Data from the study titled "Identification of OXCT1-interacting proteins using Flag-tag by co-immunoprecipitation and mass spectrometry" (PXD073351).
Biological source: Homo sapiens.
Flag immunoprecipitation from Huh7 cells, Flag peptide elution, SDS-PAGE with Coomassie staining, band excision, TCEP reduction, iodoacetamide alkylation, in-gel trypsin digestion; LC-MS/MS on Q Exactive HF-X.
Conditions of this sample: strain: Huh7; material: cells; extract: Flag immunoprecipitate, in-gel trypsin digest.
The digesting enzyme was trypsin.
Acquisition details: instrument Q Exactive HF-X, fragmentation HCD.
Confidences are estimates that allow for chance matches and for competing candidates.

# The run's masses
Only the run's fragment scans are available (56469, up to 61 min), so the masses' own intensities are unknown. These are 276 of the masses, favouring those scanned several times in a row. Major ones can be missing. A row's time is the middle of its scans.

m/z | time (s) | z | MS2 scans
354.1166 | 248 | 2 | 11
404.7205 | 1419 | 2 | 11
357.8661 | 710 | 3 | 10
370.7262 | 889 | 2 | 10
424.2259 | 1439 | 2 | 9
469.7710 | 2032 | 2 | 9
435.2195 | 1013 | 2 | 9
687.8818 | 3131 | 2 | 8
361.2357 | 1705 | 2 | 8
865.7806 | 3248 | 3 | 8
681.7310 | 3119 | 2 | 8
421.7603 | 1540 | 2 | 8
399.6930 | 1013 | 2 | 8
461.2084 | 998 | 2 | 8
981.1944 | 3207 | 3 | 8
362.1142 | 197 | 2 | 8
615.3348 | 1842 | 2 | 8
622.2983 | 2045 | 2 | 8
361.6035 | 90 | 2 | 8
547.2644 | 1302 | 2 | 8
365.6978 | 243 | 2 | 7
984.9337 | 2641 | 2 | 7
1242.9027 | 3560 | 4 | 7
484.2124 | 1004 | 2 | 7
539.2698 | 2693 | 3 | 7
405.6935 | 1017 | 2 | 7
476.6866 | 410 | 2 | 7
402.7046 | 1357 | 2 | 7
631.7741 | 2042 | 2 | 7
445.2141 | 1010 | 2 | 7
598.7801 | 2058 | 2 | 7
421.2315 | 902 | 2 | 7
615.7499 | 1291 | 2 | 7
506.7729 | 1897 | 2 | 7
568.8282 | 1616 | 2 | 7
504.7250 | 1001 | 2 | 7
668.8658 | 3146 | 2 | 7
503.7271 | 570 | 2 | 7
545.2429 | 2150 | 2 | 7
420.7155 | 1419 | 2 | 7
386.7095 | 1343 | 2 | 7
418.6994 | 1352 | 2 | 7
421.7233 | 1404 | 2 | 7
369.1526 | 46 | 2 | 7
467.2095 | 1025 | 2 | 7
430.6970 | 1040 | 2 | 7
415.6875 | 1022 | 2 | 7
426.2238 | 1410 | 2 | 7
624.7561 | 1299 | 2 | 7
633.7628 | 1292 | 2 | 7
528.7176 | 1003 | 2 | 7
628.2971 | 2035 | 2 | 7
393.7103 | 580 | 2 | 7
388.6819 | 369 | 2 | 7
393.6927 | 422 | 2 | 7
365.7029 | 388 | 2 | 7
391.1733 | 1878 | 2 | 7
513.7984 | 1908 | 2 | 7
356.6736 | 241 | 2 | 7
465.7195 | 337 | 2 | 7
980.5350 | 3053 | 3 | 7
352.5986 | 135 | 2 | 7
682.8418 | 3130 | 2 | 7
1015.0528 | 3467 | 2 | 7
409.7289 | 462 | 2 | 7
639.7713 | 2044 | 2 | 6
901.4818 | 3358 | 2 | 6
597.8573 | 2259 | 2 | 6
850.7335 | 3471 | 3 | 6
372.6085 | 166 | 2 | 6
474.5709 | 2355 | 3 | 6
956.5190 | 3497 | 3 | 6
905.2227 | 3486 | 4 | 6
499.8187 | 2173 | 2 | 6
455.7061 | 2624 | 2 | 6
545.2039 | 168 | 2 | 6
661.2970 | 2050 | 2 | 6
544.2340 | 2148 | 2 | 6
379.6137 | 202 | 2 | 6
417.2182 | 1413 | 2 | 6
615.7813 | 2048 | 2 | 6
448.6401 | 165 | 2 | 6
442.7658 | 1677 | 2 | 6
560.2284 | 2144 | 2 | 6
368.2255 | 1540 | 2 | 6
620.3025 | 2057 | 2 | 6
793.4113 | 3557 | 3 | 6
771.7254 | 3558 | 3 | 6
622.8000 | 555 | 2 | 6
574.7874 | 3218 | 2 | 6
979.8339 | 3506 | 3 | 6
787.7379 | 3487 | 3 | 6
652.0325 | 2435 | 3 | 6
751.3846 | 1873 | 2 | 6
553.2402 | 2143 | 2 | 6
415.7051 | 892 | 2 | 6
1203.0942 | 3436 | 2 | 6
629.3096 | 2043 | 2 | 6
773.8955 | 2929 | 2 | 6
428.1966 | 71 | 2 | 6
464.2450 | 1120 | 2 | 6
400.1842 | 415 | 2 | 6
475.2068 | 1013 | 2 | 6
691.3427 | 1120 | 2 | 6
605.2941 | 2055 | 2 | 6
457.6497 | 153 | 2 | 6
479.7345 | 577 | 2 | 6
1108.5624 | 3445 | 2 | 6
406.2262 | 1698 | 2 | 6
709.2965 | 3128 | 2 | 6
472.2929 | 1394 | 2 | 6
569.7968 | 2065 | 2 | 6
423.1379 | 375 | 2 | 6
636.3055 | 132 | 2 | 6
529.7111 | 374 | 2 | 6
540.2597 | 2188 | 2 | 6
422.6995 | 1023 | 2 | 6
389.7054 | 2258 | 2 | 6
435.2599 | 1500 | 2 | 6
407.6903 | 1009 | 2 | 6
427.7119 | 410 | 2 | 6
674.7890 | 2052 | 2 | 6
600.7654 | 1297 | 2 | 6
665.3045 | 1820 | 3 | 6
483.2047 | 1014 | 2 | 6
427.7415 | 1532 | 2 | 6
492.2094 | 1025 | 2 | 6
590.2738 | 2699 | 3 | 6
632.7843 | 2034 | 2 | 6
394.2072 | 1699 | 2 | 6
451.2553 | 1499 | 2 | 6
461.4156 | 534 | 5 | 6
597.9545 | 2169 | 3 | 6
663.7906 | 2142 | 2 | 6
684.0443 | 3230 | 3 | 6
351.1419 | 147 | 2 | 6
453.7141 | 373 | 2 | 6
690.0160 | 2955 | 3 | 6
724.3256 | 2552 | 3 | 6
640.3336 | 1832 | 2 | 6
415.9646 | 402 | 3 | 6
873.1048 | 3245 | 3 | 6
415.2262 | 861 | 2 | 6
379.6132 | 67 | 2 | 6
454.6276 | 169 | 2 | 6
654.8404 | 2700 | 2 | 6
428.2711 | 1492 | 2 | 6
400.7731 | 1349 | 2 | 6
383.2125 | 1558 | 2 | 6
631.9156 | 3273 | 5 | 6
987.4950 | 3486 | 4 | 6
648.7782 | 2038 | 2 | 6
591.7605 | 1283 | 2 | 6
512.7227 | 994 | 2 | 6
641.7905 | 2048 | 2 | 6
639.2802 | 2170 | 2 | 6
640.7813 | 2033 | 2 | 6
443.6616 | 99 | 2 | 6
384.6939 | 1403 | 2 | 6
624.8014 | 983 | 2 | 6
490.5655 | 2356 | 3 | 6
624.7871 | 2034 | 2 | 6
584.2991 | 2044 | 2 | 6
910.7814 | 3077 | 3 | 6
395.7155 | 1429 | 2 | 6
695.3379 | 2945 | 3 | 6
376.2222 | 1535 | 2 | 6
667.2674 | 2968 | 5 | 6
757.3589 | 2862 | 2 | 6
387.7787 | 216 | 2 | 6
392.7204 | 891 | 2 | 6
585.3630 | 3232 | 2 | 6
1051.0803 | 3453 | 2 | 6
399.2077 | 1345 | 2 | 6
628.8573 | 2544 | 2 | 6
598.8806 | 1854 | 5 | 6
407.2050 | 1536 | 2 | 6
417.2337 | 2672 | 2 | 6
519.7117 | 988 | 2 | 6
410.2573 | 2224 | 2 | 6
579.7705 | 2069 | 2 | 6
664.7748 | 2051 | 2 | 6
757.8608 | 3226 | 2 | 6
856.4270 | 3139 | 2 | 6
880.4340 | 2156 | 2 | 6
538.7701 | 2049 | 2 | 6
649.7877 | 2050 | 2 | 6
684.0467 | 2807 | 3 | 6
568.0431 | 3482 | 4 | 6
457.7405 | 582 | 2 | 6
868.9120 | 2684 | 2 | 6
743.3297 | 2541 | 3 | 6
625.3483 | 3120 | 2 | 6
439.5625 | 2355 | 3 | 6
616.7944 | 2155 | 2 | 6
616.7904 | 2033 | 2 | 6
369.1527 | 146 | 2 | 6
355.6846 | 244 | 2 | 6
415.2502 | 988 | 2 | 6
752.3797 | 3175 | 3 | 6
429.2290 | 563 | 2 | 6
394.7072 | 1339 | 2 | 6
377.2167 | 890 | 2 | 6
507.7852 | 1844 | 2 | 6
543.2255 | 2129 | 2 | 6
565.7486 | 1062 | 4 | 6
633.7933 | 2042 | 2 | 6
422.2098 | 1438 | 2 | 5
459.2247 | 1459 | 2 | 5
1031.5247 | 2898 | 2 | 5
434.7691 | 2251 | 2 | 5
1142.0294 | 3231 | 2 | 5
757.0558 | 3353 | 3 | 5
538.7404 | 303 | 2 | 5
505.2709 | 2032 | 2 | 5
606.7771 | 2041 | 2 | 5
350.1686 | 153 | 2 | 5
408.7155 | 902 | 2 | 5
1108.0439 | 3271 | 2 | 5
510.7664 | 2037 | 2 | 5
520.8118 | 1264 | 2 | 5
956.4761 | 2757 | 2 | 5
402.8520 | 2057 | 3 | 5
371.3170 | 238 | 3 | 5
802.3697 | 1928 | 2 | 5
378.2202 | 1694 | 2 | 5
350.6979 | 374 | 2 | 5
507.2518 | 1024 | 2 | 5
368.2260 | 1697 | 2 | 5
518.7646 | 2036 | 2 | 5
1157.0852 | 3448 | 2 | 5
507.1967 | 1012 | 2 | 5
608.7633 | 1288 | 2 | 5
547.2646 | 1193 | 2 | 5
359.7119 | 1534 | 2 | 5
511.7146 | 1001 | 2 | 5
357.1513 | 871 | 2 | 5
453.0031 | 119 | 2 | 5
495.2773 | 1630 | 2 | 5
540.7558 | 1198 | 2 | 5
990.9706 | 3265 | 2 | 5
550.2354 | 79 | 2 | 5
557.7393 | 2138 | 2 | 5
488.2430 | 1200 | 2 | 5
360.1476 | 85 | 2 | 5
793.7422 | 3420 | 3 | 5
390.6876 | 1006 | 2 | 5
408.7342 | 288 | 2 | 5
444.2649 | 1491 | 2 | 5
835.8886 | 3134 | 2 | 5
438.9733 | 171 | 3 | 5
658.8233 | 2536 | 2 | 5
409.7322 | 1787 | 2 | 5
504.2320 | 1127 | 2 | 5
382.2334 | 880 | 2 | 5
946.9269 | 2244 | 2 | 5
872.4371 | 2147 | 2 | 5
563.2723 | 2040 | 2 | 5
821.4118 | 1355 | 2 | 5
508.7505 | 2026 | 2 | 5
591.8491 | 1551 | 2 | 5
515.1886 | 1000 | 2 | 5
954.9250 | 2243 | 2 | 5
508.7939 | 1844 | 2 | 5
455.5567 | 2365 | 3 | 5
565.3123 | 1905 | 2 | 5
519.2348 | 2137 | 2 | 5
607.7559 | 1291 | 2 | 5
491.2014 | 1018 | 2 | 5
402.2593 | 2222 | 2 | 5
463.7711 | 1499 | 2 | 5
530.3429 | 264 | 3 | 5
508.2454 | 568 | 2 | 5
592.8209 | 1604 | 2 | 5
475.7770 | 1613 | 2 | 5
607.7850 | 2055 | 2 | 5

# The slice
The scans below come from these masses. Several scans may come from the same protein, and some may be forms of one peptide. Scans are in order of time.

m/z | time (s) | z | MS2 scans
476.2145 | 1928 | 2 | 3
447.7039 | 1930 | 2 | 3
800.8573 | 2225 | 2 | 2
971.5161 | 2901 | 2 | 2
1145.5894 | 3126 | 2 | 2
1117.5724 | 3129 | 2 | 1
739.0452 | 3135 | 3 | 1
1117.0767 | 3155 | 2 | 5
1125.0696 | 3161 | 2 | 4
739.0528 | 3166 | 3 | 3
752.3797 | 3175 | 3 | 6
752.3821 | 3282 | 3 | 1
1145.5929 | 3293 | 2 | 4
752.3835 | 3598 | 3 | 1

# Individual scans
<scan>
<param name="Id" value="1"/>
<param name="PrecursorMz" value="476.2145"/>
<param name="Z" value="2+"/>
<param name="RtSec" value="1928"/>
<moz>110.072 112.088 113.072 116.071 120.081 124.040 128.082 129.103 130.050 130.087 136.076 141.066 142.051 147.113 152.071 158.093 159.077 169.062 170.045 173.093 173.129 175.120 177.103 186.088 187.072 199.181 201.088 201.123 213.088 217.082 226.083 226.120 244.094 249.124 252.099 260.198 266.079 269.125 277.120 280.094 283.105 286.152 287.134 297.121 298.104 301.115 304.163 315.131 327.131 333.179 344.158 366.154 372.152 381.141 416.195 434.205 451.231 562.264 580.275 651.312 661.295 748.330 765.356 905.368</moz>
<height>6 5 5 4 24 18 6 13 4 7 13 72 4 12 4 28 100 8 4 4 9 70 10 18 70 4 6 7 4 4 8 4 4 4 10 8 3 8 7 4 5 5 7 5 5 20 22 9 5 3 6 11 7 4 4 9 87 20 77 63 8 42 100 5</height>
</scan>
Ions assigned:
- imm R-NH3, 112.09
- imm F, 120.08
- y1-NH3, 158.09
- a2, 159.08
- b2-H2O, 169.06
- AE-CO internal, 173.09
- y1, 175.12
- NA internal, 186.09
- b2, 187.07
- AE internal, 201.09
- EN-H2O internal, 226.08
- EN internal, 244.09
- EF-CO internal, 249.12
- EF internal, 277.12
- b3-H2O, 283.11
- y2-H2O, 286.15
- y2-NH3, 287.13
- ENA-H2O internal, 297.12
- b3, 301.12
- y2, 304.16
- ENA internal, 315.13
- a4, 344.16
- b4, 372.15
- y3-NH3, 434.21
- y3, 451.23
- y4-H2O, 562.26
- y4, 580.28
- y5, 651.31
- y6-NH3, 748.33
- y6, 765.36
Likeliest peptide: GENAEFER
Confidence: very high, 99%

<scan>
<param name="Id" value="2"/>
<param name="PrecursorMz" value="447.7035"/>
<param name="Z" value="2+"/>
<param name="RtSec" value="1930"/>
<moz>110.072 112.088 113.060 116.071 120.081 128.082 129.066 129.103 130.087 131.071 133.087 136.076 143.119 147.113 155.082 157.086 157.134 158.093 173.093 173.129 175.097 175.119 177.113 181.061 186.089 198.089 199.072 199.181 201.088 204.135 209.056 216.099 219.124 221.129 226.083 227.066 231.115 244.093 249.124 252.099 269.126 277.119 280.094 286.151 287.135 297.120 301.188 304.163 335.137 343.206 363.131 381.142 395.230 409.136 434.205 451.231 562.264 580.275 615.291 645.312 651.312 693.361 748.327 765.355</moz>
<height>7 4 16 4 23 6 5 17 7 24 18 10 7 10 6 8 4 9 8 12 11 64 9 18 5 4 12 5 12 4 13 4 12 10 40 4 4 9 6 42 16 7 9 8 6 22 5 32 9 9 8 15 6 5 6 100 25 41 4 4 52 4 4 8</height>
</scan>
Relative to scan 1, the neutral mass is about 57.02 Da lighter. Shared peaks include scan 1's y1, y2, y3, y4, y5 and y6. Moved by the same mass: scan 1's b3 to 244.09 (b2 here).
Ions assigned:
- imm R-NH3, 112.09
- imm F, 120.08
- y1-NH3, 158.09
- AE-CO internal, 173.09
- y1, 175.12
- NA internal, 186.09
- AE internal, 201.09
- a2, 216.10
- b2-H2O, 226.08
- b2-NH3, 227.07
- b2, 244.09
- EF-CO internal, 249.12
- EF internal, 277.12
- y2-H2O, 286.15
- a3, 287.14
- b3-H2O, 297.12
- y2, 304.16
- y3-NH3, 434.21
- y3, 451.23
- y4-H2O, 562.26
- y4, 580.28
- y5, 651.31
- y6-NH3, 748.33
- y6, 765.36
Likeliest peptide: ENAEFER
Confidence: very high, 99%

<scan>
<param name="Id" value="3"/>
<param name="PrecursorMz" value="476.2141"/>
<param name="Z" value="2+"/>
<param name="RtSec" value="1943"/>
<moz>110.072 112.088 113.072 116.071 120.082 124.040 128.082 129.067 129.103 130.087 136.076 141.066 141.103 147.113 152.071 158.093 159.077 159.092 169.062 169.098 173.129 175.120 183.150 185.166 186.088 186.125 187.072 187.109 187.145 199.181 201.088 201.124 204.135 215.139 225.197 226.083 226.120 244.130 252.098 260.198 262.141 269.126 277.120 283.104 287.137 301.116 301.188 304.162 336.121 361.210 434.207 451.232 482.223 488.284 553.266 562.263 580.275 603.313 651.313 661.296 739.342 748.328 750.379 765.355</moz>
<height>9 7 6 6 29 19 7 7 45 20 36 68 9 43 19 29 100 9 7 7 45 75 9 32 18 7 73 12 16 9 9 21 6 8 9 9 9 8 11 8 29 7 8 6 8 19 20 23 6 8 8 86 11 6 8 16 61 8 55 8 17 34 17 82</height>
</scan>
Same precursor as scan 1 and at about the same time. The peaks in common include that scan's b2, b3, y1, y2, y3, y4, y5 and y6.
Ions assigned:
- imm R-NH3, 112.09
- imm F, 120.08
- y1-NH3, 158.09
- a2, 159.08
- b2-H2O, 169.06
- y1, 175.12
- NA internal, 186.09
- b2, 187.07
- AE internal, 201.09
- EF internal, 277.12
- b3-H2O, 283.10
- y2-NH3, 287.14
- b3, 301.12
- y2, 304.16
- y3-NH3, 434.21
- y3, 451.23
- y4-H2O, 562.26
- y4, 580.28
- y5, 651.31
- y6-NH3, 748.33
- y6, 765.36
Likeliest peptide: GENAEFER
Confidence: very high, 99%

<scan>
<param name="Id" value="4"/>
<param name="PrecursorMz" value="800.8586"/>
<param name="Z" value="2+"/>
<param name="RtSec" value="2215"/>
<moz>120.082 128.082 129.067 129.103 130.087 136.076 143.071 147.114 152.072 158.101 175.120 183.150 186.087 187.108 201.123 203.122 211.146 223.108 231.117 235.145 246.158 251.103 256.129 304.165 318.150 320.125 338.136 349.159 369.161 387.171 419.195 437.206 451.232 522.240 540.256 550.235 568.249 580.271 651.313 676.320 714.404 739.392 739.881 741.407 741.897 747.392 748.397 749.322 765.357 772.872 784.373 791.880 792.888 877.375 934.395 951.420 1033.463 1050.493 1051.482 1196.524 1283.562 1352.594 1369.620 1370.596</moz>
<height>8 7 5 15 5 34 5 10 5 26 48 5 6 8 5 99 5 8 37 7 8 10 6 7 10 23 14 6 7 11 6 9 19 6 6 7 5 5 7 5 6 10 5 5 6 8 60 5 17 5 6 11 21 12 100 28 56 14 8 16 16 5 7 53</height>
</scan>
Ions assigned: nothing assigned
Likeliest peptide: no peptide assigned

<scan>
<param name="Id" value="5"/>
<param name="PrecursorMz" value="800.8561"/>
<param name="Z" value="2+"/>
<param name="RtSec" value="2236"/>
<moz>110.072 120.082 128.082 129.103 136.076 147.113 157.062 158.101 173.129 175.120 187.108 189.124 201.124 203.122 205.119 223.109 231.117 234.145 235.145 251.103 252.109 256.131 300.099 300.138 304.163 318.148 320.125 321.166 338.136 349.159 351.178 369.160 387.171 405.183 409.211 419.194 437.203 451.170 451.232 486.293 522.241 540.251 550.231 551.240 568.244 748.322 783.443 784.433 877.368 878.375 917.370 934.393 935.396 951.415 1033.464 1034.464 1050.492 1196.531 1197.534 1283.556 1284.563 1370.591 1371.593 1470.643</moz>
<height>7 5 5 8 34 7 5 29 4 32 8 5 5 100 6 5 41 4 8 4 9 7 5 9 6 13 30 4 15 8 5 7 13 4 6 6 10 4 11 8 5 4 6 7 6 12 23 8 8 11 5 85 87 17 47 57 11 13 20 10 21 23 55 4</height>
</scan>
Against scan 1, this peptide measures about 649.28 Da heavier. The peaks in common include scan 1's y1, y2 and y3.
Ions assigned:
- imm F, 120.08
- imm Y, 136.08
- y1, 175.12
- VS internal, 187.11
- a2, 203.12
- SY-CO internal, 223.11
- b2, 231.12
- SY internal, 251.10
- b3-H2O, 300.14
- y2, 304.16
- b3, 318.15
- SSY-H2O internal, 320.13
- SSY internal, 338.14
- b4-H2O, 387.17
- b4, 405.18
- VSSY internal, 437.20
- y3, 451.23
- a5, 540.25
- b5-H2O, 550.23
- b5, 568.24
- y6, 748.32
- y7, 877.37
- y8-NH3, 917.37
- y8, 934.39
- y8 13C, 935.40
- y9, 1033.46
- y9 13C, 1034.46
- y10, 1196.53
- y11, 1283.56
- y12, 1370.59
Likeliest peptide: MVSSYVGEN[Ammonia-loss]AEFER
Confidence: moderate, 70%

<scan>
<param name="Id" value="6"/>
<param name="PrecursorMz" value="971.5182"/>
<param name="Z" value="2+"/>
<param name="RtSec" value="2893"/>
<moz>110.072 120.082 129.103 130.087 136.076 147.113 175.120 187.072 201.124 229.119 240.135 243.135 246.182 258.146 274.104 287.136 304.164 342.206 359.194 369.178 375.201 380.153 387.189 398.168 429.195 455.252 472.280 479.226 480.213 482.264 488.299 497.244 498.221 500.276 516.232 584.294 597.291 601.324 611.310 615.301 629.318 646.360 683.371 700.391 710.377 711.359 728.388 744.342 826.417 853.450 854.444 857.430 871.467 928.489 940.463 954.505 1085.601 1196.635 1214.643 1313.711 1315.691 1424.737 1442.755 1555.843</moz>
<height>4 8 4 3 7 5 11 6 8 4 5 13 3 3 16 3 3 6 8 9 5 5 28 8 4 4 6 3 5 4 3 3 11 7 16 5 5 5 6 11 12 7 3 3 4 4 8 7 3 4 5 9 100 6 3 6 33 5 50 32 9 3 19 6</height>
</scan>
Ions assigned:
- y1, 175.12
- GE internal, 187.07
- b2, 201.12
- EV internal, 229.12
- b3-H2O, 240.14
- EL internal, 243.14
- b3, 258.15
- SGE internal, 274.10
- y2-NH3, 287.14
- y2, 304.16
- LEV internal, 342.21
- a4, 359.19
- b4-H2O, 369.18
- y3, 375.20
- b4, 387.19
- a5, 472.28
- b5-H2O, 482.26
- b5, 500.28
- a6, 601.32
- b6-H2O, 611.31
- b6, 629.32
- y6, 646.36
- a7, 700.39
- b7-H2O, 710.38
- b7, 728.39
- y8-H2O, 853.45
- y8-NH3, 854.44
- b8, 857.43
- y8, 871.47
- y9-H2O, 954.51
- y10, 1085.60
- y11-H2O, 1196.64
- y11, 1214.64
- y12, 1313.71
- y13-H2O, 1424.74
- y13, 1442.76
- y14, 1555.84
Likeliest peptide: LSGELEVELTPQGTLAER
Confidence: very high, 99%

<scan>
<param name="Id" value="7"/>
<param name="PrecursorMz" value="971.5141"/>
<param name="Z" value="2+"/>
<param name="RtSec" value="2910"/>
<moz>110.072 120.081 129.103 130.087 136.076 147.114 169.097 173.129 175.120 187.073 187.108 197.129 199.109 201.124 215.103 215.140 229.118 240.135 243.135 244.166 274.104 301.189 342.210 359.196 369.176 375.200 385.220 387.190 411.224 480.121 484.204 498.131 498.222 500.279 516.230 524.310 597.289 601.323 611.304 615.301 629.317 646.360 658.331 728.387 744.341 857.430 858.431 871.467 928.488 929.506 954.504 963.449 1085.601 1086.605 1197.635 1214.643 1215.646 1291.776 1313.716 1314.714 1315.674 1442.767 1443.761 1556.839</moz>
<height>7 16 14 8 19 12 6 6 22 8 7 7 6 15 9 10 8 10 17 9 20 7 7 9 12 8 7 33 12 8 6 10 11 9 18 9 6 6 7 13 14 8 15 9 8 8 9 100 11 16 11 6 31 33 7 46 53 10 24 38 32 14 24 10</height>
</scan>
Same precursor as scan 6 and at about the same time. Recurring here: scan 6's y1, y3, y6, y8, y10, y11, y12 and y13.
Ions assigned:
- a2, 173.13
- y1, 175.12
- b2, 201.12
- b3-H2O, 240.14
- SGE internal, 274.10
- a4, 359.20
- b4-H2O, 369.18
- y3, 375.20
- b4, 387.19
- b5, 500.28
- a6, 601.32
- b6-H2O, 611.30
- b6, 629.32
- y6, 646.36
- b7, 728.39
- b8, 857.43
- b8 13C, 858.43
- y8, 871.47
- y9-H2O, 954.50
- y10, 1085.60
- y10 13C, 1086.61
- y11, 1214.64
- y11 13C, 1215.65
- y12, 1313.72
- y12 13C, 1314.71
- y13, 1442.77
- y13 13C, 1443.76
Likeliest peptide: LSGELEVELTPQGTLAER
Confidence: very high, 99%

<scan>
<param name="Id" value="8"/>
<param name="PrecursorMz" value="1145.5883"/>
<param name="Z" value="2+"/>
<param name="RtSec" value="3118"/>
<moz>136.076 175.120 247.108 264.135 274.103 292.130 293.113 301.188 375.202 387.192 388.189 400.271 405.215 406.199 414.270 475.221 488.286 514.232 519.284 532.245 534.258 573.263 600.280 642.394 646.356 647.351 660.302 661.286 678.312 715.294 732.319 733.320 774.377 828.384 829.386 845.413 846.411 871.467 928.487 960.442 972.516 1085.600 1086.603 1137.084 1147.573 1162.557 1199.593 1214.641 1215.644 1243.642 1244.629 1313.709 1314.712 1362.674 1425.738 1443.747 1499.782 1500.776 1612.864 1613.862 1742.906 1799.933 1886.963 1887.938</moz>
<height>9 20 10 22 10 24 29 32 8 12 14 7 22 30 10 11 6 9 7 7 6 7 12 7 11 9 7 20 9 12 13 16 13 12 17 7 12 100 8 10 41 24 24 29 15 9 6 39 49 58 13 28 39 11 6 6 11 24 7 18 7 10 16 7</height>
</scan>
Relative to scan 6, this peptide measures about 348.14 Da heavier. Shared peaks include that scan's y1, y3, y6, y8, y10, y11 and y12.
Ions assigned:
- imm Y, 136.08
- y1, 175.12
- a2, 264.14
- SGE internal, 274.10
- b2, 292.13
- y3, 375.20
- LSGE internal, 387.19
- b3-NH3, 388.19
- b3, 405.22
- b4-NH3, 475.22
- y4, 488.29
- b5-NH3, 532.25
- y6, 646.36
- b6-H2O, 660.30
- b6-NH3, 661.29
- b6, 678.31
- b7-NH3, 774.38
- y8, 871.47
- b8-NH3, 960.44
- y9, 972.52
- y10, 1085.60
- y10 13C, 1086.60
- parent-NH3^2, 1137.08
- y11, 1214.64
- y11 13C, 1215.64
- y12, 1313.71
- y12 13C, 1314.71
- y13, 1499.78
- y14, 1612.86
Likeliest peptide: QYLSGELE[Carbamidomethyl]VELTPQGTLAER
Confidence: high, 90%

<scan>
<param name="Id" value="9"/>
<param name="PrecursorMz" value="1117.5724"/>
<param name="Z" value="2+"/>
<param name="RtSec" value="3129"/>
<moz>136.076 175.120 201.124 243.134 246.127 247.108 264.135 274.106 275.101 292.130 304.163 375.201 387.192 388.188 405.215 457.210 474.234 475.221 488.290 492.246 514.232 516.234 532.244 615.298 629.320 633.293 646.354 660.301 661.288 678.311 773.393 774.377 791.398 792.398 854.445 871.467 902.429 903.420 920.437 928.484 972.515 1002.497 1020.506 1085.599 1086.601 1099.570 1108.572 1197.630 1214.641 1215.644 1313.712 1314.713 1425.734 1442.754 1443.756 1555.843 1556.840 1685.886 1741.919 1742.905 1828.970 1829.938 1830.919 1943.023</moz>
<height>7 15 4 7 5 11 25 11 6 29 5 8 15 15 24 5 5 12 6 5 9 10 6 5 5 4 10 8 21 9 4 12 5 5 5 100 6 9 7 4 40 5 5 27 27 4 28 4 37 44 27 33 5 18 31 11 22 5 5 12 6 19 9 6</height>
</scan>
Ions assigned:
- imm Y, 136.08
- y1, 175.12
- LS internal, 201.12
- EL internal, 243.13
- a2, 264.14
- SGE internal, 274.11
- b2-NH3, 275.10
- b2, 292.13
- y2, 304.16
- y3, 375.20
- b3-NH3, 388.19
- b3, 405.22
- b4-H2O, 474.23
- b4-NH3, 475.22
- y4, 488.29
- b4, 492.25
- b5-NH3, 532.24
- y6, 646.35
- b6-H2O, 660.30
- b6-NH3, 661.29
- b6, 678.31
- b7-H2O, 773.39
- b7-NH3, 774.38
- b7, 791.40
- b7 13C, 792.40
- y8-NH3, 854.45
- y8, 871.47
- b8-H2O, 902.43
- b8-NH3, 903.42
- b8, 920.44
- y9, 972.52
- y10, 1085.60
- y10 13C, 1086.60
- parent-NH3^2, 1108.57
- y11, 1214.64
- y11 13C, 1215.64
- y12, 1313.71
- y12 13C, 1314.71
- y13-NH3, 1425.73
- y13, 1442.75
- y13 13C, 1443.76
- y14, 1555.84
- y14 13C, 1556.84
Likeliest peptide: QYLSGELEVELTPQGTLAER selected as M+1
Confidence: moderate, 75%

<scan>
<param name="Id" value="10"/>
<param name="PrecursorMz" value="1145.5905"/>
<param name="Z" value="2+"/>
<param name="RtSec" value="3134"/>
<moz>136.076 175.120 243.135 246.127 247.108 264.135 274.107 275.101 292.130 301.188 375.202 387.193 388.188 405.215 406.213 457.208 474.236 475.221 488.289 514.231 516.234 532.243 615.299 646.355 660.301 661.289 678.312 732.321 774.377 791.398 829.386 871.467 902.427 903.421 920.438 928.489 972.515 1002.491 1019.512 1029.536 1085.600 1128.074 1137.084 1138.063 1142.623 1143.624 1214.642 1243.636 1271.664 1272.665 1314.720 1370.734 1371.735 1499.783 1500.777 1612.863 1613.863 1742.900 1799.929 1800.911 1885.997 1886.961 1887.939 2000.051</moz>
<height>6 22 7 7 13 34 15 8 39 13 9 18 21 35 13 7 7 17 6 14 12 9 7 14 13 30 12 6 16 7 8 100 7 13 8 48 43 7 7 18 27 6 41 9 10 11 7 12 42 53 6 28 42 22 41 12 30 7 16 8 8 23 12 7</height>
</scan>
Same precursor as scan 8 and at about the same time. A modification may sit on another residue here, which would move the fragments between the two sites. The peaks in common include that scan's y3, y4, y6, y8, y9, y10, y13 and y14.
Ions assigned:
- imm Y, 136.08
- y1, 175.12
- EL internal, 243.14
- a2, 264.14
- SGE internal, 274.11
- b2-NH3, 275.10
- b2, 292.13
- y3, 375.20
- b3-NH3, 388.19
- b3, 405.22
- b4-H2O, 474.24
- b4-NH3, 475.22
- y4, 488.29
- b5-NH3, 532.24
- y6, 646.36
- b6-H2O, 660.30
- b6-NH3, 661.29
- b6, 678.31
- b7-NH3, 774.38
- b7, 791.40
- y8, 871.47
- b8-H2O, 902.43
- b8-NH3, 903.42
- b8, 920.44
- y9, 972.52
- b9-NH3, 1002.49
- b9, 1019.51
- y10, 1085.60
- parent-NH3^2, 1137.08
- y11, 1271.66
- y11 13C, 1272.67
- y12, 1370.73
- y12 13C, 1371.74
- y13, 1499.78
- y14, 1612.86
Likeliest peptide: QYLSGELEVE[Carbamidomethyl]LTPQGTLAER
Confidence: moderate, 70%

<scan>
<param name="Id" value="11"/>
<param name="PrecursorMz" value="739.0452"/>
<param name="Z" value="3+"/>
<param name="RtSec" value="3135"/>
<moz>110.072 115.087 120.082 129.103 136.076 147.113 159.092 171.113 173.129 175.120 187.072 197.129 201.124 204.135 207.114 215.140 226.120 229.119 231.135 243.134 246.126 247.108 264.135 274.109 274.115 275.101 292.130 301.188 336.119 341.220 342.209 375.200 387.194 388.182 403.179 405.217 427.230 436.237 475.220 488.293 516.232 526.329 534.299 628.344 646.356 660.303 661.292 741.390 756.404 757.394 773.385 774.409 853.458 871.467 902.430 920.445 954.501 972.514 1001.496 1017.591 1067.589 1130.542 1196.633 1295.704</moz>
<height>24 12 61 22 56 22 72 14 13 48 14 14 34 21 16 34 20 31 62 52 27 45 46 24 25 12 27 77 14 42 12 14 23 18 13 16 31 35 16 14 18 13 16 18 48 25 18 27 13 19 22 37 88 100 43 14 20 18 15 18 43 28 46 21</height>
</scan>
Compared with scan 8, the neutral mass is about 75.05 Da lighter. The peaks in common include that scan's b2, b3, y1, y3, y6 and y8.
Ions assigned:
- imm Y, 136.08
- LS-CO internal, 173.13
- y1, 175.12
- GE internal, 187.07
- LT[Dehydrated] internal, 197.13
- LS internal, 201.12
- TL internal, 215.14
- PQ internal, 226.12
- EV internal, 229.12
- EL internal, 243.13
- a2, 264.14
- b2-NH3, 275.10
- b2, 292.13
- y3, 375.20
- b3, 405.22
- y8-H2O^2, 427.23
- y8^2, 436.24
- b4-NH3, 475.22
- y10^2, 534.30
- y6-H2O, 628.34
- y6, 646.36
- b6-H2O, 660.30
- b6-NH3, 661.29
- y7-H2O, 756.40
- y7-NH3, 757.39
- b7-H2O, 773.39
- y7, 774.41
- y8-H2O, 853.46
- y8, 871.47
- b8-H2O, 902.43
- b8, 920.45
- y9, 954.50
- b9-H2O, 1001.50
- y10, 1067.59
- b10-H2O, 1130.54
- y11, 1196.63
- y12, 1295.70
Likeliest peptide: QYLSGELEVELT[Dehydrated]PQGTLAER
Confidence: moderate, 80%

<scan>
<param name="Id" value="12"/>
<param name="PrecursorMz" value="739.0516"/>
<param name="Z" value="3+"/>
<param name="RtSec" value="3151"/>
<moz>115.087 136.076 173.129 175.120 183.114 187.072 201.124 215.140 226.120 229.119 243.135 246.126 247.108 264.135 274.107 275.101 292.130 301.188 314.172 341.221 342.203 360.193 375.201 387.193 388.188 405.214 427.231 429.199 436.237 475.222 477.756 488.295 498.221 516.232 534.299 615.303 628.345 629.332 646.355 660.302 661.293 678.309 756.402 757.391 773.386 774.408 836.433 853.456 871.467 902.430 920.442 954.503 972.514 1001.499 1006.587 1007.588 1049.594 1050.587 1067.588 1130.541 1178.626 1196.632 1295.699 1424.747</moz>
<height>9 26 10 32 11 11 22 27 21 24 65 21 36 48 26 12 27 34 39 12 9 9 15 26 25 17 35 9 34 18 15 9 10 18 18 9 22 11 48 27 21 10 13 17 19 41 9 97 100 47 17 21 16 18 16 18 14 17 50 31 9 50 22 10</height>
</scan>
Against scan 8, this peptide measures about 75.03 Da lighter. Shared peaks include that scan's b2, b3, b6, y1, y3, y6 and y8. Shifted by that mass: that scan's y13 to 1424.75.
Ions assigned:
- imm Y, 136.08
- LS-CO internal, 173.13
- y1, 175.12
- LS-H2O internal, 183.11
- GE internal, 187.07
- LS internal, 201.12
- TL internal, 215.14
- PQ internal, 226.12
- EV internal, 229.12
- EL internal, 243.14
- a2, 264.14
- b2-NH3, 275.10
- b2, 292.13
- LAE internal, 314.17
- LEV internal, 342.20
- y3, 375.20
- b3-NH3, 388.19
- b3, 405.21
- y8-H2O^2, 427.23
- GELE internal, 429.20
- y8^2, 436.24
- b4-NH3, 475.22
- y9^2, 477.76
- y10^2, 534.30
- y6-H2O, 628.35
- y6-NH3, 629.33
- y6, 646.36
- b6-H2O, 660.30
- b6, 678.31
- y7-H2O, 756.40
- y7-NH3, 757.39
- b7-H2O, 773.39
- y7, 774.41
- y8-H2O, 853.46
- y8, 871.47
- b8-H2O, 902.43
- b8, 920.44
- y9, 954.50
- b9-H2O, 1001.50
- y10, 1067.59
- b10-H2O, 1130.54
- y11-H2O, 1178.63
- y11, 1196.63
- y12, 1295.70
- y13, 1424.75
Likeliest peptide: QYLSGELEVELT[Dehydrated]PQGTLAER
Confidence: moderate, 75%

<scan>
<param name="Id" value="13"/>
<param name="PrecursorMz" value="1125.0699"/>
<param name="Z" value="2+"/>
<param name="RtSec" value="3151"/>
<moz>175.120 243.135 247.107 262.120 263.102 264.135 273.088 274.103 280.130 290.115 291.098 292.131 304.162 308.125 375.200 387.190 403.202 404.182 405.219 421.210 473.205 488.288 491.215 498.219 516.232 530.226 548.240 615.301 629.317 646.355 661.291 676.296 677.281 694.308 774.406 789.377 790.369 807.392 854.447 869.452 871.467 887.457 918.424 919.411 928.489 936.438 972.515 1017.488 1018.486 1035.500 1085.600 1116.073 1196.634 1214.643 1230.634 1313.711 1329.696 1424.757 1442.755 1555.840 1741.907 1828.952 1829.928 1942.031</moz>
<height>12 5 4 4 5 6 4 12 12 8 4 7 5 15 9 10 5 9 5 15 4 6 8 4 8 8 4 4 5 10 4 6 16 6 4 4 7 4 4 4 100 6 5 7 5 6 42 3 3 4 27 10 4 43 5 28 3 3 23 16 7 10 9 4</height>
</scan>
Ions assigned: nothing assigned
Likeliest peptide: none found

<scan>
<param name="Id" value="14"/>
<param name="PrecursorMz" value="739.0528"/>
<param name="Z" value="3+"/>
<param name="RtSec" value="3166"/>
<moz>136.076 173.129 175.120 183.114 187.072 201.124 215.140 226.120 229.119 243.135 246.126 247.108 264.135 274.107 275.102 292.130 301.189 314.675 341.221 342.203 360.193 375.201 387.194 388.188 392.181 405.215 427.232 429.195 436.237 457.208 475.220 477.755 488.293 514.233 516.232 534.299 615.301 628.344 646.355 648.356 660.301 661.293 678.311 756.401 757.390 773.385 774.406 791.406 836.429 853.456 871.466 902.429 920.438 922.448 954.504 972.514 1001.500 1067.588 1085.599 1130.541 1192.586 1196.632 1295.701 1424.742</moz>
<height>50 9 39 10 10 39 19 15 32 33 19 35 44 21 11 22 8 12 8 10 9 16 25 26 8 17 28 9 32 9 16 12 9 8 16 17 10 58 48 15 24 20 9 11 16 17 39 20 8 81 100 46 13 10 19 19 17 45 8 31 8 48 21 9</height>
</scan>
Ions assigned: nothing assigned
Likeliest peptide: not identified

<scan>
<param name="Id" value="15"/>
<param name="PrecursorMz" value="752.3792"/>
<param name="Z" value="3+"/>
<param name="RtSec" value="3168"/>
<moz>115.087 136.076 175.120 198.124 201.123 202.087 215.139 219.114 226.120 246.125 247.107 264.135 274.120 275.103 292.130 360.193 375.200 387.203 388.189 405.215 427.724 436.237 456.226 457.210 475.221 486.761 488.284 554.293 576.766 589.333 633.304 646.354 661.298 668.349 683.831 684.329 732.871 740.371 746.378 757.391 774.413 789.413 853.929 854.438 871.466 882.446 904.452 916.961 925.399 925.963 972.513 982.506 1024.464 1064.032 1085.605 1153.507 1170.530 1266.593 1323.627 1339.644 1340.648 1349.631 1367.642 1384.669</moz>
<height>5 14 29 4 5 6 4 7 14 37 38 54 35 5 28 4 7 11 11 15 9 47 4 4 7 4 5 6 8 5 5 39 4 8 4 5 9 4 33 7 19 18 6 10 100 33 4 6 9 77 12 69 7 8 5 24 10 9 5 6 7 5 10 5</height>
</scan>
Relative to scan 8, the neutral mass is about 35.05 Da lighter. Recurring here: scan 8's b3, y1, y3, y4, y6, y8, y9 and y10.
Ions assigned:
- imm Y, 136.08
- y1, 175.12
- PQ-CO internal, 198.12
- LS internal, 201.12
- LT internal, 215.14
- PQ internal, 226.12
- a2, 264.14
- b2-H2O, 274.12
- b2-NH3, 275.10
- b2, 292.13
- y3, 375.20
- b3-H2O, 387.20
- b3-NH3, 388.19
- b3, 405.22
- y8-NH3^2, 427.72
- y8^2, 436.24
- b4-NH3, 475.22
- y9^2, 486.76
- y4, 488.28
- y5, 589.33
- y6, 646.35
- y12^2, 668.35
- y13^2, 732.87
- parent-H2O^3, 746.38
- y7-NH3, 757.39
- y7, 774.41
- y14^2, 789.41
- y15^2, 853.93
- y8-NH3, 854.44
- y8, 871.47
- y16^2, 882.45
- y17-H2O^2, 916.96
- y17^2, 925.96
- y9, 972.51
- y18^2, 982.51
- y19^2, 1064.03
- y10, 1085.61
- b10-NH3, 1153.51
- b10, 1170.53
- b11-NH3, 1266.59
- b12-NH3, 1367.64
- b12, 1384.67
Likeliest peptide: QYLSGELEVELTPQGTLAER + a sodium ion in place of a proton (+21.982 Da) (site open)
Confidence: high, 90%

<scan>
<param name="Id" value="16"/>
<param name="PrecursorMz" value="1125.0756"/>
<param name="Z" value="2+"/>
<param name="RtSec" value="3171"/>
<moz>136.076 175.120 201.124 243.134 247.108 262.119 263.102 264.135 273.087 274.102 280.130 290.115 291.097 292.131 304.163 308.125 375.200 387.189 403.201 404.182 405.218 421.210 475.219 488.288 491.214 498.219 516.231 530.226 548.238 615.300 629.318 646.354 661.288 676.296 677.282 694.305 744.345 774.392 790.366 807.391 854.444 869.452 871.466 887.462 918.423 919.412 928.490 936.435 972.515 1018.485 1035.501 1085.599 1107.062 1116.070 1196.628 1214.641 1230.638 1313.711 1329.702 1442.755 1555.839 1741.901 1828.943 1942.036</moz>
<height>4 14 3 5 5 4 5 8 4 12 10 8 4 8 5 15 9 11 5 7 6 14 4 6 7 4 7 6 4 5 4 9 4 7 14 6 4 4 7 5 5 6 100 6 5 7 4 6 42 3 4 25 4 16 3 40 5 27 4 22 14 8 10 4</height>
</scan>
Ions assigned: nothing assigned
Likeliest peptide: unknown

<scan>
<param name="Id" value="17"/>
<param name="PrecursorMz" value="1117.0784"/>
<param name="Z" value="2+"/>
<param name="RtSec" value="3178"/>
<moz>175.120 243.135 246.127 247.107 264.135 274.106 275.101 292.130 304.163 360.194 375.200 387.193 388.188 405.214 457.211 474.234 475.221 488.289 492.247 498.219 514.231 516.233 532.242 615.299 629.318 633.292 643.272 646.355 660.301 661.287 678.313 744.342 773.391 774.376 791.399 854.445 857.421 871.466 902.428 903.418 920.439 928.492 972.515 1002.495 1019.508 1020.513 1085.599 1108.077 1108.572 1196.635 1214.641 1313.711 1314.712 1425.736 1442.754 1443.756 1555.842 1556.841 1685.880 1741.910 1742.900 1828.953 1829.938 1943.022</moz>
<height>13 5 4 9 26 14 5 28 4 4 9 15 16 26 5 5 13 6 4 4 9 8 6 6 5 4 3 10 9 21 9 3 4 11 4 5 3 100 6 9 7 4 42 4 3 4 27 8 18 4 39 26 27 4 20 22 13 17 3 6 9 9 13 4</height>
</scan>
Compared with scan 8, the neutral mass is about 57.02 Da lighter. The peaks in common include scan 8's y3, y4, y6, y8, y9, y10, y11 and y12. Shifted by that mass: that scan's y13 to 1442.75, y14 to 1555.84.
Ions assigned:
- y1, 175.12
- EL internal, 243.14
- a2, 264.14
- SGE internal, 274.11
- b2-NH3, 275.10
- b2, 292.13
- y2, 304.16
- y3, 375.20
- b3-NH3, 388.19
- b3, 405.21
- b4-H2O, 474.23
- b4-NH3, 475.22
- y4, 488.29
- b4, 492.25
- b5-NH3, 532.24
- y6, 646.36
- b6-H2O, 660.30
- b6-NH3, 661.29
- b6, 678.31
- b7-H2O, 773.39
- b7-NH3, 774.38
- b7, 791.40
- y8-NH3, 854.45
- y8, 871.47
- b8-H2O, 902.43
- b8-NH3, 903.42
- b8, 920.44
- y9, 972.52
- b9, 1019.51
- b9 13C, 1020.51
- y10, 1085.60
- parent-H2O^2, 1108.08
- parent-NH3^2, 1108.57
- y11-H2O, 1196.64
- y11, 1214.64
- y12, 1313.71
- y12 13C, 1314.71
- y13-NH3, 1425.74
- y13, 1442.75
- y13 13C, 1443.76
- y14, 1555.84
- y14 13C, 1556.84
- y16, 1741.91
- y16 13C, 1742.90
Likeliest peptide: QYLSGELEVELTPQGTLAER
Confidence: very high, 99%

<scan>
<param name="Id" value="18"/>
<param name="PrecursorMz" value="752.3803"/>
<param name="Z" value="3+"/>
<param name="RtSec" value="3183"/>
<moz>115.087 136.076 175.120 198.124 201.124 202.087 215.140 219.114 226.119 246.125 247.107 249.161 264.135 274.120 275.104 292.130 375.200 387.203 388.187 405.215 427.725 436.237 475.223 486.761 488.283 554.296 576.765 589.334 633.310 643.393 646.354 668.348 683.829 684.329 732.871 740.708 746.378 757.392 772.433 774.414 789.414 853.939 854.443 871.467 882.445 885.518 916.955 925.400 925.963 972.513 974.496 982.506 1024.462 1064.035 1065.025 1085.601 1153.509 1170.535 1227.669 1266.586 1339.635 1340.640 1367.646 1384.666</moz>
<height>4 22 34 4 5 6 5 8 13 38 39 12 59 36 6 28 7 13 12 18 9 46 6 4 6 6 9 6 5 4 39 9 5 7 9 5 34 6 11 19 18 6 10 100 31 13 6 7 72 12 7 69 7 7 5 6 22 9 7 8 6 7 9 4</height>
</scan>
The same precursor as scan 15 and at about the same time. A modification may sit on another residue here, which would move the fragments between the two sites. The peaks in common include that scan's y10, y13^2, y14^2, y15^2, y16^2, y17^2, y18^2 and y19^2.
Ions assigned:
- imm Y, 136.08
- y1, 175.12
- PQ-CO internal, 198.12
- LS internal, 201.12
- LT internal, 215.14
- PQ internal, 226.12
- a2, 264.14
- b2-H2O, 274.12
- b2-NH3, 275.10
- b2, 292.13
- y3, 375.20
- b3-H2O, 387.20
- b3-NH3, 388.19
- b3, 405.22
- y8-NH3^2, 427.73
- y8^2, 436.24
- b4-NH3, 475.22
- y9^2, 486.76
- y4, 488.28
- y5, 589.33
- y6, 646.35
- y13^2, 732.87
- parent-H2O^3, 746.38
- y7-NH3, 757.39
- y7, 774.41
- y14^2, 789.41
- y15^2, 853.94
- y8-NH3, 854.44
- y8, 871.47
- y16^2, 882.45
- y17-H2O^2, 916.96
- b8-NH3, 925.40
- y17^2, 925.96
- y9, 972.51
- y18^2, 982.51
- b9-NH3, 1024.46
- y19^2, 1064.04
- y10, 1085.60
- b10-NH3, 1153.51
- b10, 1170.54
- b11-NH3, 1266.59
- b12-NH3, 1367.65
- b12, 1384.67
Likeliest peptide: QYLSGELEVELTPQGTLAER with a sodium ion in place of a proton (+21.982 Da); the site is not settled
Confidence: high, 90%

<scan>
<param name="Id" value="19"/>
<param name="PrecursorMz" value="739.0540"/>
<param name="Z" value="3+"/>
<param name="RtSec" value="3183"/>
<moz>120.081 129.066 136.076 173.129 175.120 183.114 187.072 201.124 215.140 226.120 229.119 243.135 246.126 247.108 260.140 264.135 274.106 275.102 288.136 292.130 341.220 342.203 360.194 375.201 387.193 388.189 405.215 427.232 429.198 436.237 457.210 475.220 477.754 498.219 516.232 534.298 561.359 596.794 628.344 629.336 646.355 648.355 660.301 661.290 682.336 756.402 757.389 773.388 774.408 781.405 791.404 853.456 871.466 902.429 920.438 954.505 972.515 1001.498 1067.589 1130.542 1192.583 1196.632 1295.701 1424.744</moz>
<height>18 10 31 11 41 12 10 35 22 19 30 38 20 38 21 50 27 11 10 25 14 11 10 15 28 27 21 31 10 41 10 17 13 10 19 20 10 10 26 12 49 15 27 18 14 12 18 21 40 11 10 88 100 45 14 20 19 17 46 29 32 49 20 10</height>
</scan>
Relative to scan 17, the neutral mass is about 18.00 Da lighter. Shared peaks include that scan's b2, b3, b7, b8, y1, y3, y6 and y8. Shifted by that mass: scan 17's y9 to 954.51, y10 to 1067.59, y11 to 1196.63, y12 to 1295.70, y13 to 1424.74.
Ions assigned:
- imm Y, 136.08
- LS-CO internal, 173.13
- y1, 175.12
- LS-H2O internal, 183.11
- GE internal, 187.07
- LS internal, 201.12
- TL internal, 215.14
- PQ internal, 226.12
- EV internal, 229.12
- EL internal, 243.14
- a2, 264.14
- SGE internal, 274.11
- b2-NH3, 275.10
- b2, 292.13
- LEV internal, 342.20
- y3, 375.20
- b3-NH3, 388.19
- b3, 405.22
- y8-H2O^2, 427.23
- GELE internal, 429.20
- y8^2, 436.24
- b4-NH3, 475.22
- y9^2, 477.75
- y10^2, 534.30
- y6-H2O, 628.34
- y6, 646.36
- y12^2, 648.36
- b6-H2O, 660.30
- b6-NH3, 661.29
- y7-H2O, 756.40
- y7-NH3, 757.39
- b7-H2O, 773.39
- y7, 774.41
- b7, 791.40
- y8-H2O, 853.46
- y8, 871.47
- b8-H2O, 902.43
- b8, 920.44
- y9, 954.51
- b9-H2O, 1001.50
- y10, 1067.59
- b10-H2O, 1130.54
- y11, 1196.63
- y12, 1295.70
- y13, 1424.74
Likeliest peptide: QYLSGELEVELT[Dehydrated]PQGTLAER
Confidence: high, 85%

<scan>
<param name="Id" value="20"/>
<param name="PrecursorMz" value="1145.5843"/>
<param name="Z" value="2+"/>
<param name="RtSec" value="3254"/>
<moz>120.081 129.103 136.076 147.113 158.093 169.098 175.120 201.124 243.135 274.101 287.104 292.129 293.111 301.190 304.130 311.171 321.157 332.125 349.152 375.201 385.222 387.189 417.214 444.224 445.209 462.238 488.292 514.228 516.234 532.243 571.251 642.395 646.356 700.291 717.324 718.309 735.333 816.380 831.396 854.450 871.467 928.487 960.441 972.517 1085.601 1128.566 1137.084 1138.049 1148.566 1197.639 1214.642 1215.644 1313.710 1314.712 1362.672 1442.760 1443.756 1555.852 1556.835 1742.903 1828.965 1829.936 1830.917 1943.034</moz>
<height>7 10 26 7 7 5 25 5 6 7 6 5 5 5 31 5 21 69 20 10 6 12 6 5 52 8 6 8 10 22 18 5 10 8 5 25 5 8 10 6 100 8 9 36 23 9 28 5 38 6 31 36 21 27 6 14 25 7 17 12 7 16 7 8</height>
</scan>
Ions assigned: nothing assigned
Likeliest peptide: not identified

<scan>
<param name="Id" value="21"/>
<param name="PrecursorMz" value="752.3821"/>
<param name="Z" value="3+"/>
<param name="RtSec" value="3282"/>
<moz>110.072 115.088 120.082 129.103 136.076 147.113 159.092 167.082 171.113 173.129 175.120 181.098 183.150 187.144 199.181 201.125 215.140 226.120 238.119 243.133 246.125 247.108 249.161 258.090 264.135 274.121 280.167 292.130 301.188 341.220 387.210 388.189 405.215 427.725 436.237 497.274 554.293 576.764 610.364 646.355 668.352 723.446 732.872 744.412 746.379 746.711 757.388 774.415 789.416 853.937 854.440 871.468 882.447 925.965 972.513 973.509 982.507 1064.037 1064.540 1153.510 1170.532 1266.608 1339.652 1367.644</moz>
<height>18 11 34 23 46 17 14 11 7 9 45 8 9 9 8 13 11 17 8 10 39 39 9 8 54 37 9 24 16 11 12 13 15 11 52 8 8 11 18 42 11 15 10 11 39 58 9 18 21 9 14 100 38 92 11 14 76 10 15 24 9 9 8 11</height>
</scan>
The same precursor as scan 18, but 2 min later. A modification may sit on another residue here, which would move the fragments between the two sites. Shared peaks include scan 18's y9, y13^2, y14^2, y15^2, y16^2, y17^2, y18^2 and y19^2.
Ions assigned:
- imm Y, 136.08
- LS-CO internal, 173.13
- y1, 175.12
- LT-CO internal, 187.14
- LS internal, 201.13
- LT internal, 215.14
- PQ internal, 226.12
- EL internal, 243.13
- a2, 264.14
- b2-H2O, 274.12
- b2, 292.13
- b3-NH3, 388.19
- b3, 405.22
- y8-NH3^2, 427.73
- y8^2, 436.24
- PQGTL internal, 497.27
- y6, 646.36
- y12^2, 668.35
- y13^2, 732.87
- parent-H2O^3, 746.38
- parent-NH3^3, 746.71
- y7-NH3, 757.39
- y7, 774.42
- y14^2, 789.42
- y15^2, 853.94
- y8-NH3, 854.44
- y8, 871.47
- y16^2, 882.45
- y17^2, 925.97
- y9, 972.51
- y18-H2O^2, 973.51
- y18^2, 982.51
- y19^2, 1064.04
- y19^2 13C, 1064.54
- b10-NH3, 1153.51
- b10, 1170.53
- b12-NH3, 1367.64
Likeliest peptide: QYLSGELEVELTPQGTLAER with a sodium ion in place of a proton (+21.982 Da) (unlocalised)
Confidence: high, 90%

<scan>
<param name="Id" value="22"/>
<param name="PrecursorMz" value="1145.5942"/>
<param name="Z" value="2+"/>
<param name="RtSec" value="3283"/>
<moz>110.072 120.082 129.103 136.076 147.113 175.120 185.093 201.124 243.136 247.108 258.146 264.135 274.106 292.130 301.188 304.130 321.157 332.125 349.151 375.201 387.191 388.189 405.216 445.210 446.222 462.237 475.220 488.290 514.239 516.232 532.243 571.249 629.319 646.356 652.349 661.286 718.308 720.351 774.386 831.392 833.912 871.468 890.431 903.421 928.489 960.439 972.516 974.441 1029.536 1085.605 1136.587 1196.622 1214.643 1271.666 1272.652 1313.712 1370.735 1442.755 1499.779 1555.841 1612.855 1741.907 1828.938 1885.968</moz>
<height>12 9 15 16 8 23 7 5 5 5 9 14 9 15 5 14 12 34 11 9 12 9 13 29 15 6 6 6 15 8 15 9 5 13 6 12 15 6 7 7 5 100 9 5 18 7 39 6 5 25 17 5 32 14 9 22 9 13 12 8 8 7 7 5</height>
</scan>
Same precursor as scan 8, but 3 min later. A modification may sit on another residue here, which would move the fragments between the two sites. Recurring here: scan 8's y3, y4, y6, y8, y9, y10, y11 and y12.
Ions assigned:
- imm Y, 136.08
- y1, 175.12
- LS internal, 201.12
- LE internal, 243.14
- LSG internal, 258.15
- a2, 264.14
- b2, 292.13
- y3, 375.20
- b3-NH3, 388.19
- b3, 405.22
- b4-NH3, 475.22
- y4, 488.29
- b5-NH3, 532.24
- y6, 646.36
- b6-NH3, 718.31
- b7-NH3, 831.39
- y8, 871.47
- b8-NH3, 960.44
- y9, 972.52
- y10, 1085.61
- parent-H2O^2, 1136.59
- y11, 1214.64
- y12, 1313.71
- y13, 1442.76
- y14, 1555.84
- y15, 1741.91
- y17, 1885.97
Likeliest peptide: QYLSGE[Carbamidomethyl]LEVELTPQGTLAER
Confidence: moderate, 65%

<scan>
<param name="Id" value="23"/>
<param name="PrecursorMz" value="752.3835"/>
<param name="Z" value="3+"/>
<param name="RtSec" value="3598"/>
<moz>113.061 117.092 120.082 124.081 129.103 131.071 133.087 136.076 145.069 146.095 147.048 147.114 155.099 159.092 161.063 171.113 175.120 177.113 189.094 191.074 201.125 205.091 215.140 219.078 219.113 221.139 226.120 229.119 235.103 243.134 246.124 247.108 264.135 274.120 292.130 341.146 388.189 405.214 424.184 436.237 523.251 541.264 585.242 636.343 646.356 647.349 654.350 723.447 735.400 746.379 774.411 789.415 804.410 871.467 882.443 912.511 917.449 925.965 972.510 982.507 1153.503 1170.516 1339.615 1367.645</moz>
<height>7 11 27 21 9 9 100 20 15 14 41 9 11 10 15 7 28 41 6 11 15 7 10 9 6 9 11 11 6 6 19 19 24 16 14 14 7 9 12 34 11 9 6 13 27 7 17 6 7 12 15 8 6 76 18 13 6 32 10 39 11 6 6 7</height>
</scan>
The same precursor as scan 21, but 5 min later. A modification may sit on another residue here, which would move the fragments between the two sites. Shared peaks include that scan's y7, y8, y8^2, y9, y14^2, y16^2, y17^2 and y18^2.
Ions assigned:
- imm Y, 136.08
- y1, 175.12
- LS internal, 201.13
- LT internal, 215.14
- PQ internal, 226.12
- VE internal, 229.12
- EL internal, 243.13
- a2, 264.14
- b2-H2O, 274.12
- b2, 292.13
- b3-NH3, 388.19
- b3, 405.21
- y8^2, 436.24
- y6, 646.36
- parent-H2O^3, 746.38
- y7, 774.41
- y14^2, 789.42
- y8, 871.47
- y16^2, 882.44
- y17-NH3^2, 917.45
- y17^2, 925.97
- y9, 972.51
- y18^2, 982.51
- b10-NH3, 1153.50
- b10, 1170.52
- b12-NH3, 1367.65
Likeliest peptide: QYLSGELEVELTPQGTLAER and a sodium ion in place of a proton (+21.982 Da), position not fixed by the fragments
Confidence: high, 90%

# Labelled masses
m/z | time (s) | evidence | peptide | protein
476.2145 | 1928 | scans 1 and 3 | GENAEFER | OXCT1
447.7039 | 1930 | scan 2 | ENAEFER | OXCT1
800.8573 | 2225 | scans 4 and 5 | MVSSYVGEN[Ammonia-loss]AEFER (uncertain) | OXCT1, if the peptide is right
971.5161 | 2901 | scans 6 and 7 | LSGELEVELTPQGTLAER | OXCT1
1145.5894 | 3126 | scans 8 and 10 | QYLSGELE[Carbamidomethyl]VELTPQGTLAER | OXCT1
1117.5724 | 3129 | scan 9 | QYLSGELEVELTPQGTLAER selected as M+1 (uncertain) | OXCT1, if the peptide is right
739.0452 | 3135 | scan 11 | QYLSGELEVELT[Dehydrated]PQGTLAER (uncertain) | OXCT1, if the peptide is right
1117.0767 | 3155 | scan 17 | QYLSGELEVELTPQGTLAER | OXCT1
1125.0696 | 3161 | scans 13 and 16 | no label | -
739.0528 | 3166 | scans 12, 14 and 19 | QYLSGELEVELT[Dehydrated]PQGTLAER | OXCT1
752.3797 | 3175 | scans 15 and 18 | QYLSGELEVELTPQGTLAER with a sodium ion in place of a proton (+21.982 Da); the site is not settled | OXCT1
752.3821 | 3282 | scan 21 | QYLSGELEVELTPQGTLAER + a sodium ion in place of a proton (+21.982 Da) (site open) | OXCT1
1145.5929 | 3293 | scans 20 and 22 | QYLSGE[Carbamidomethyl]LEVELTPQGTLAER (uncertain) | OXCT1, if the peptide is right
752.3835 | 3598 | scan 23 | QYLSGELEVELTPQGTLAER with a sodium ion in place of a proton (+21.982 Da); the site is not settled | OXCT1

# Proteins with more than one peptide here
- Scans 1, 2, 3, 6, 7, 8, 15, 17, 18, 19, 21 and 23: 4 peptides of Succinyl-CoA:3-ketoacid coenzyme A transferase 1, mitochondrial (OXCT1, P55809). These scans cover residues 117-144 of its 520 residues. Scans 5, 9, 10, 11, 12 and 22 may belong here too.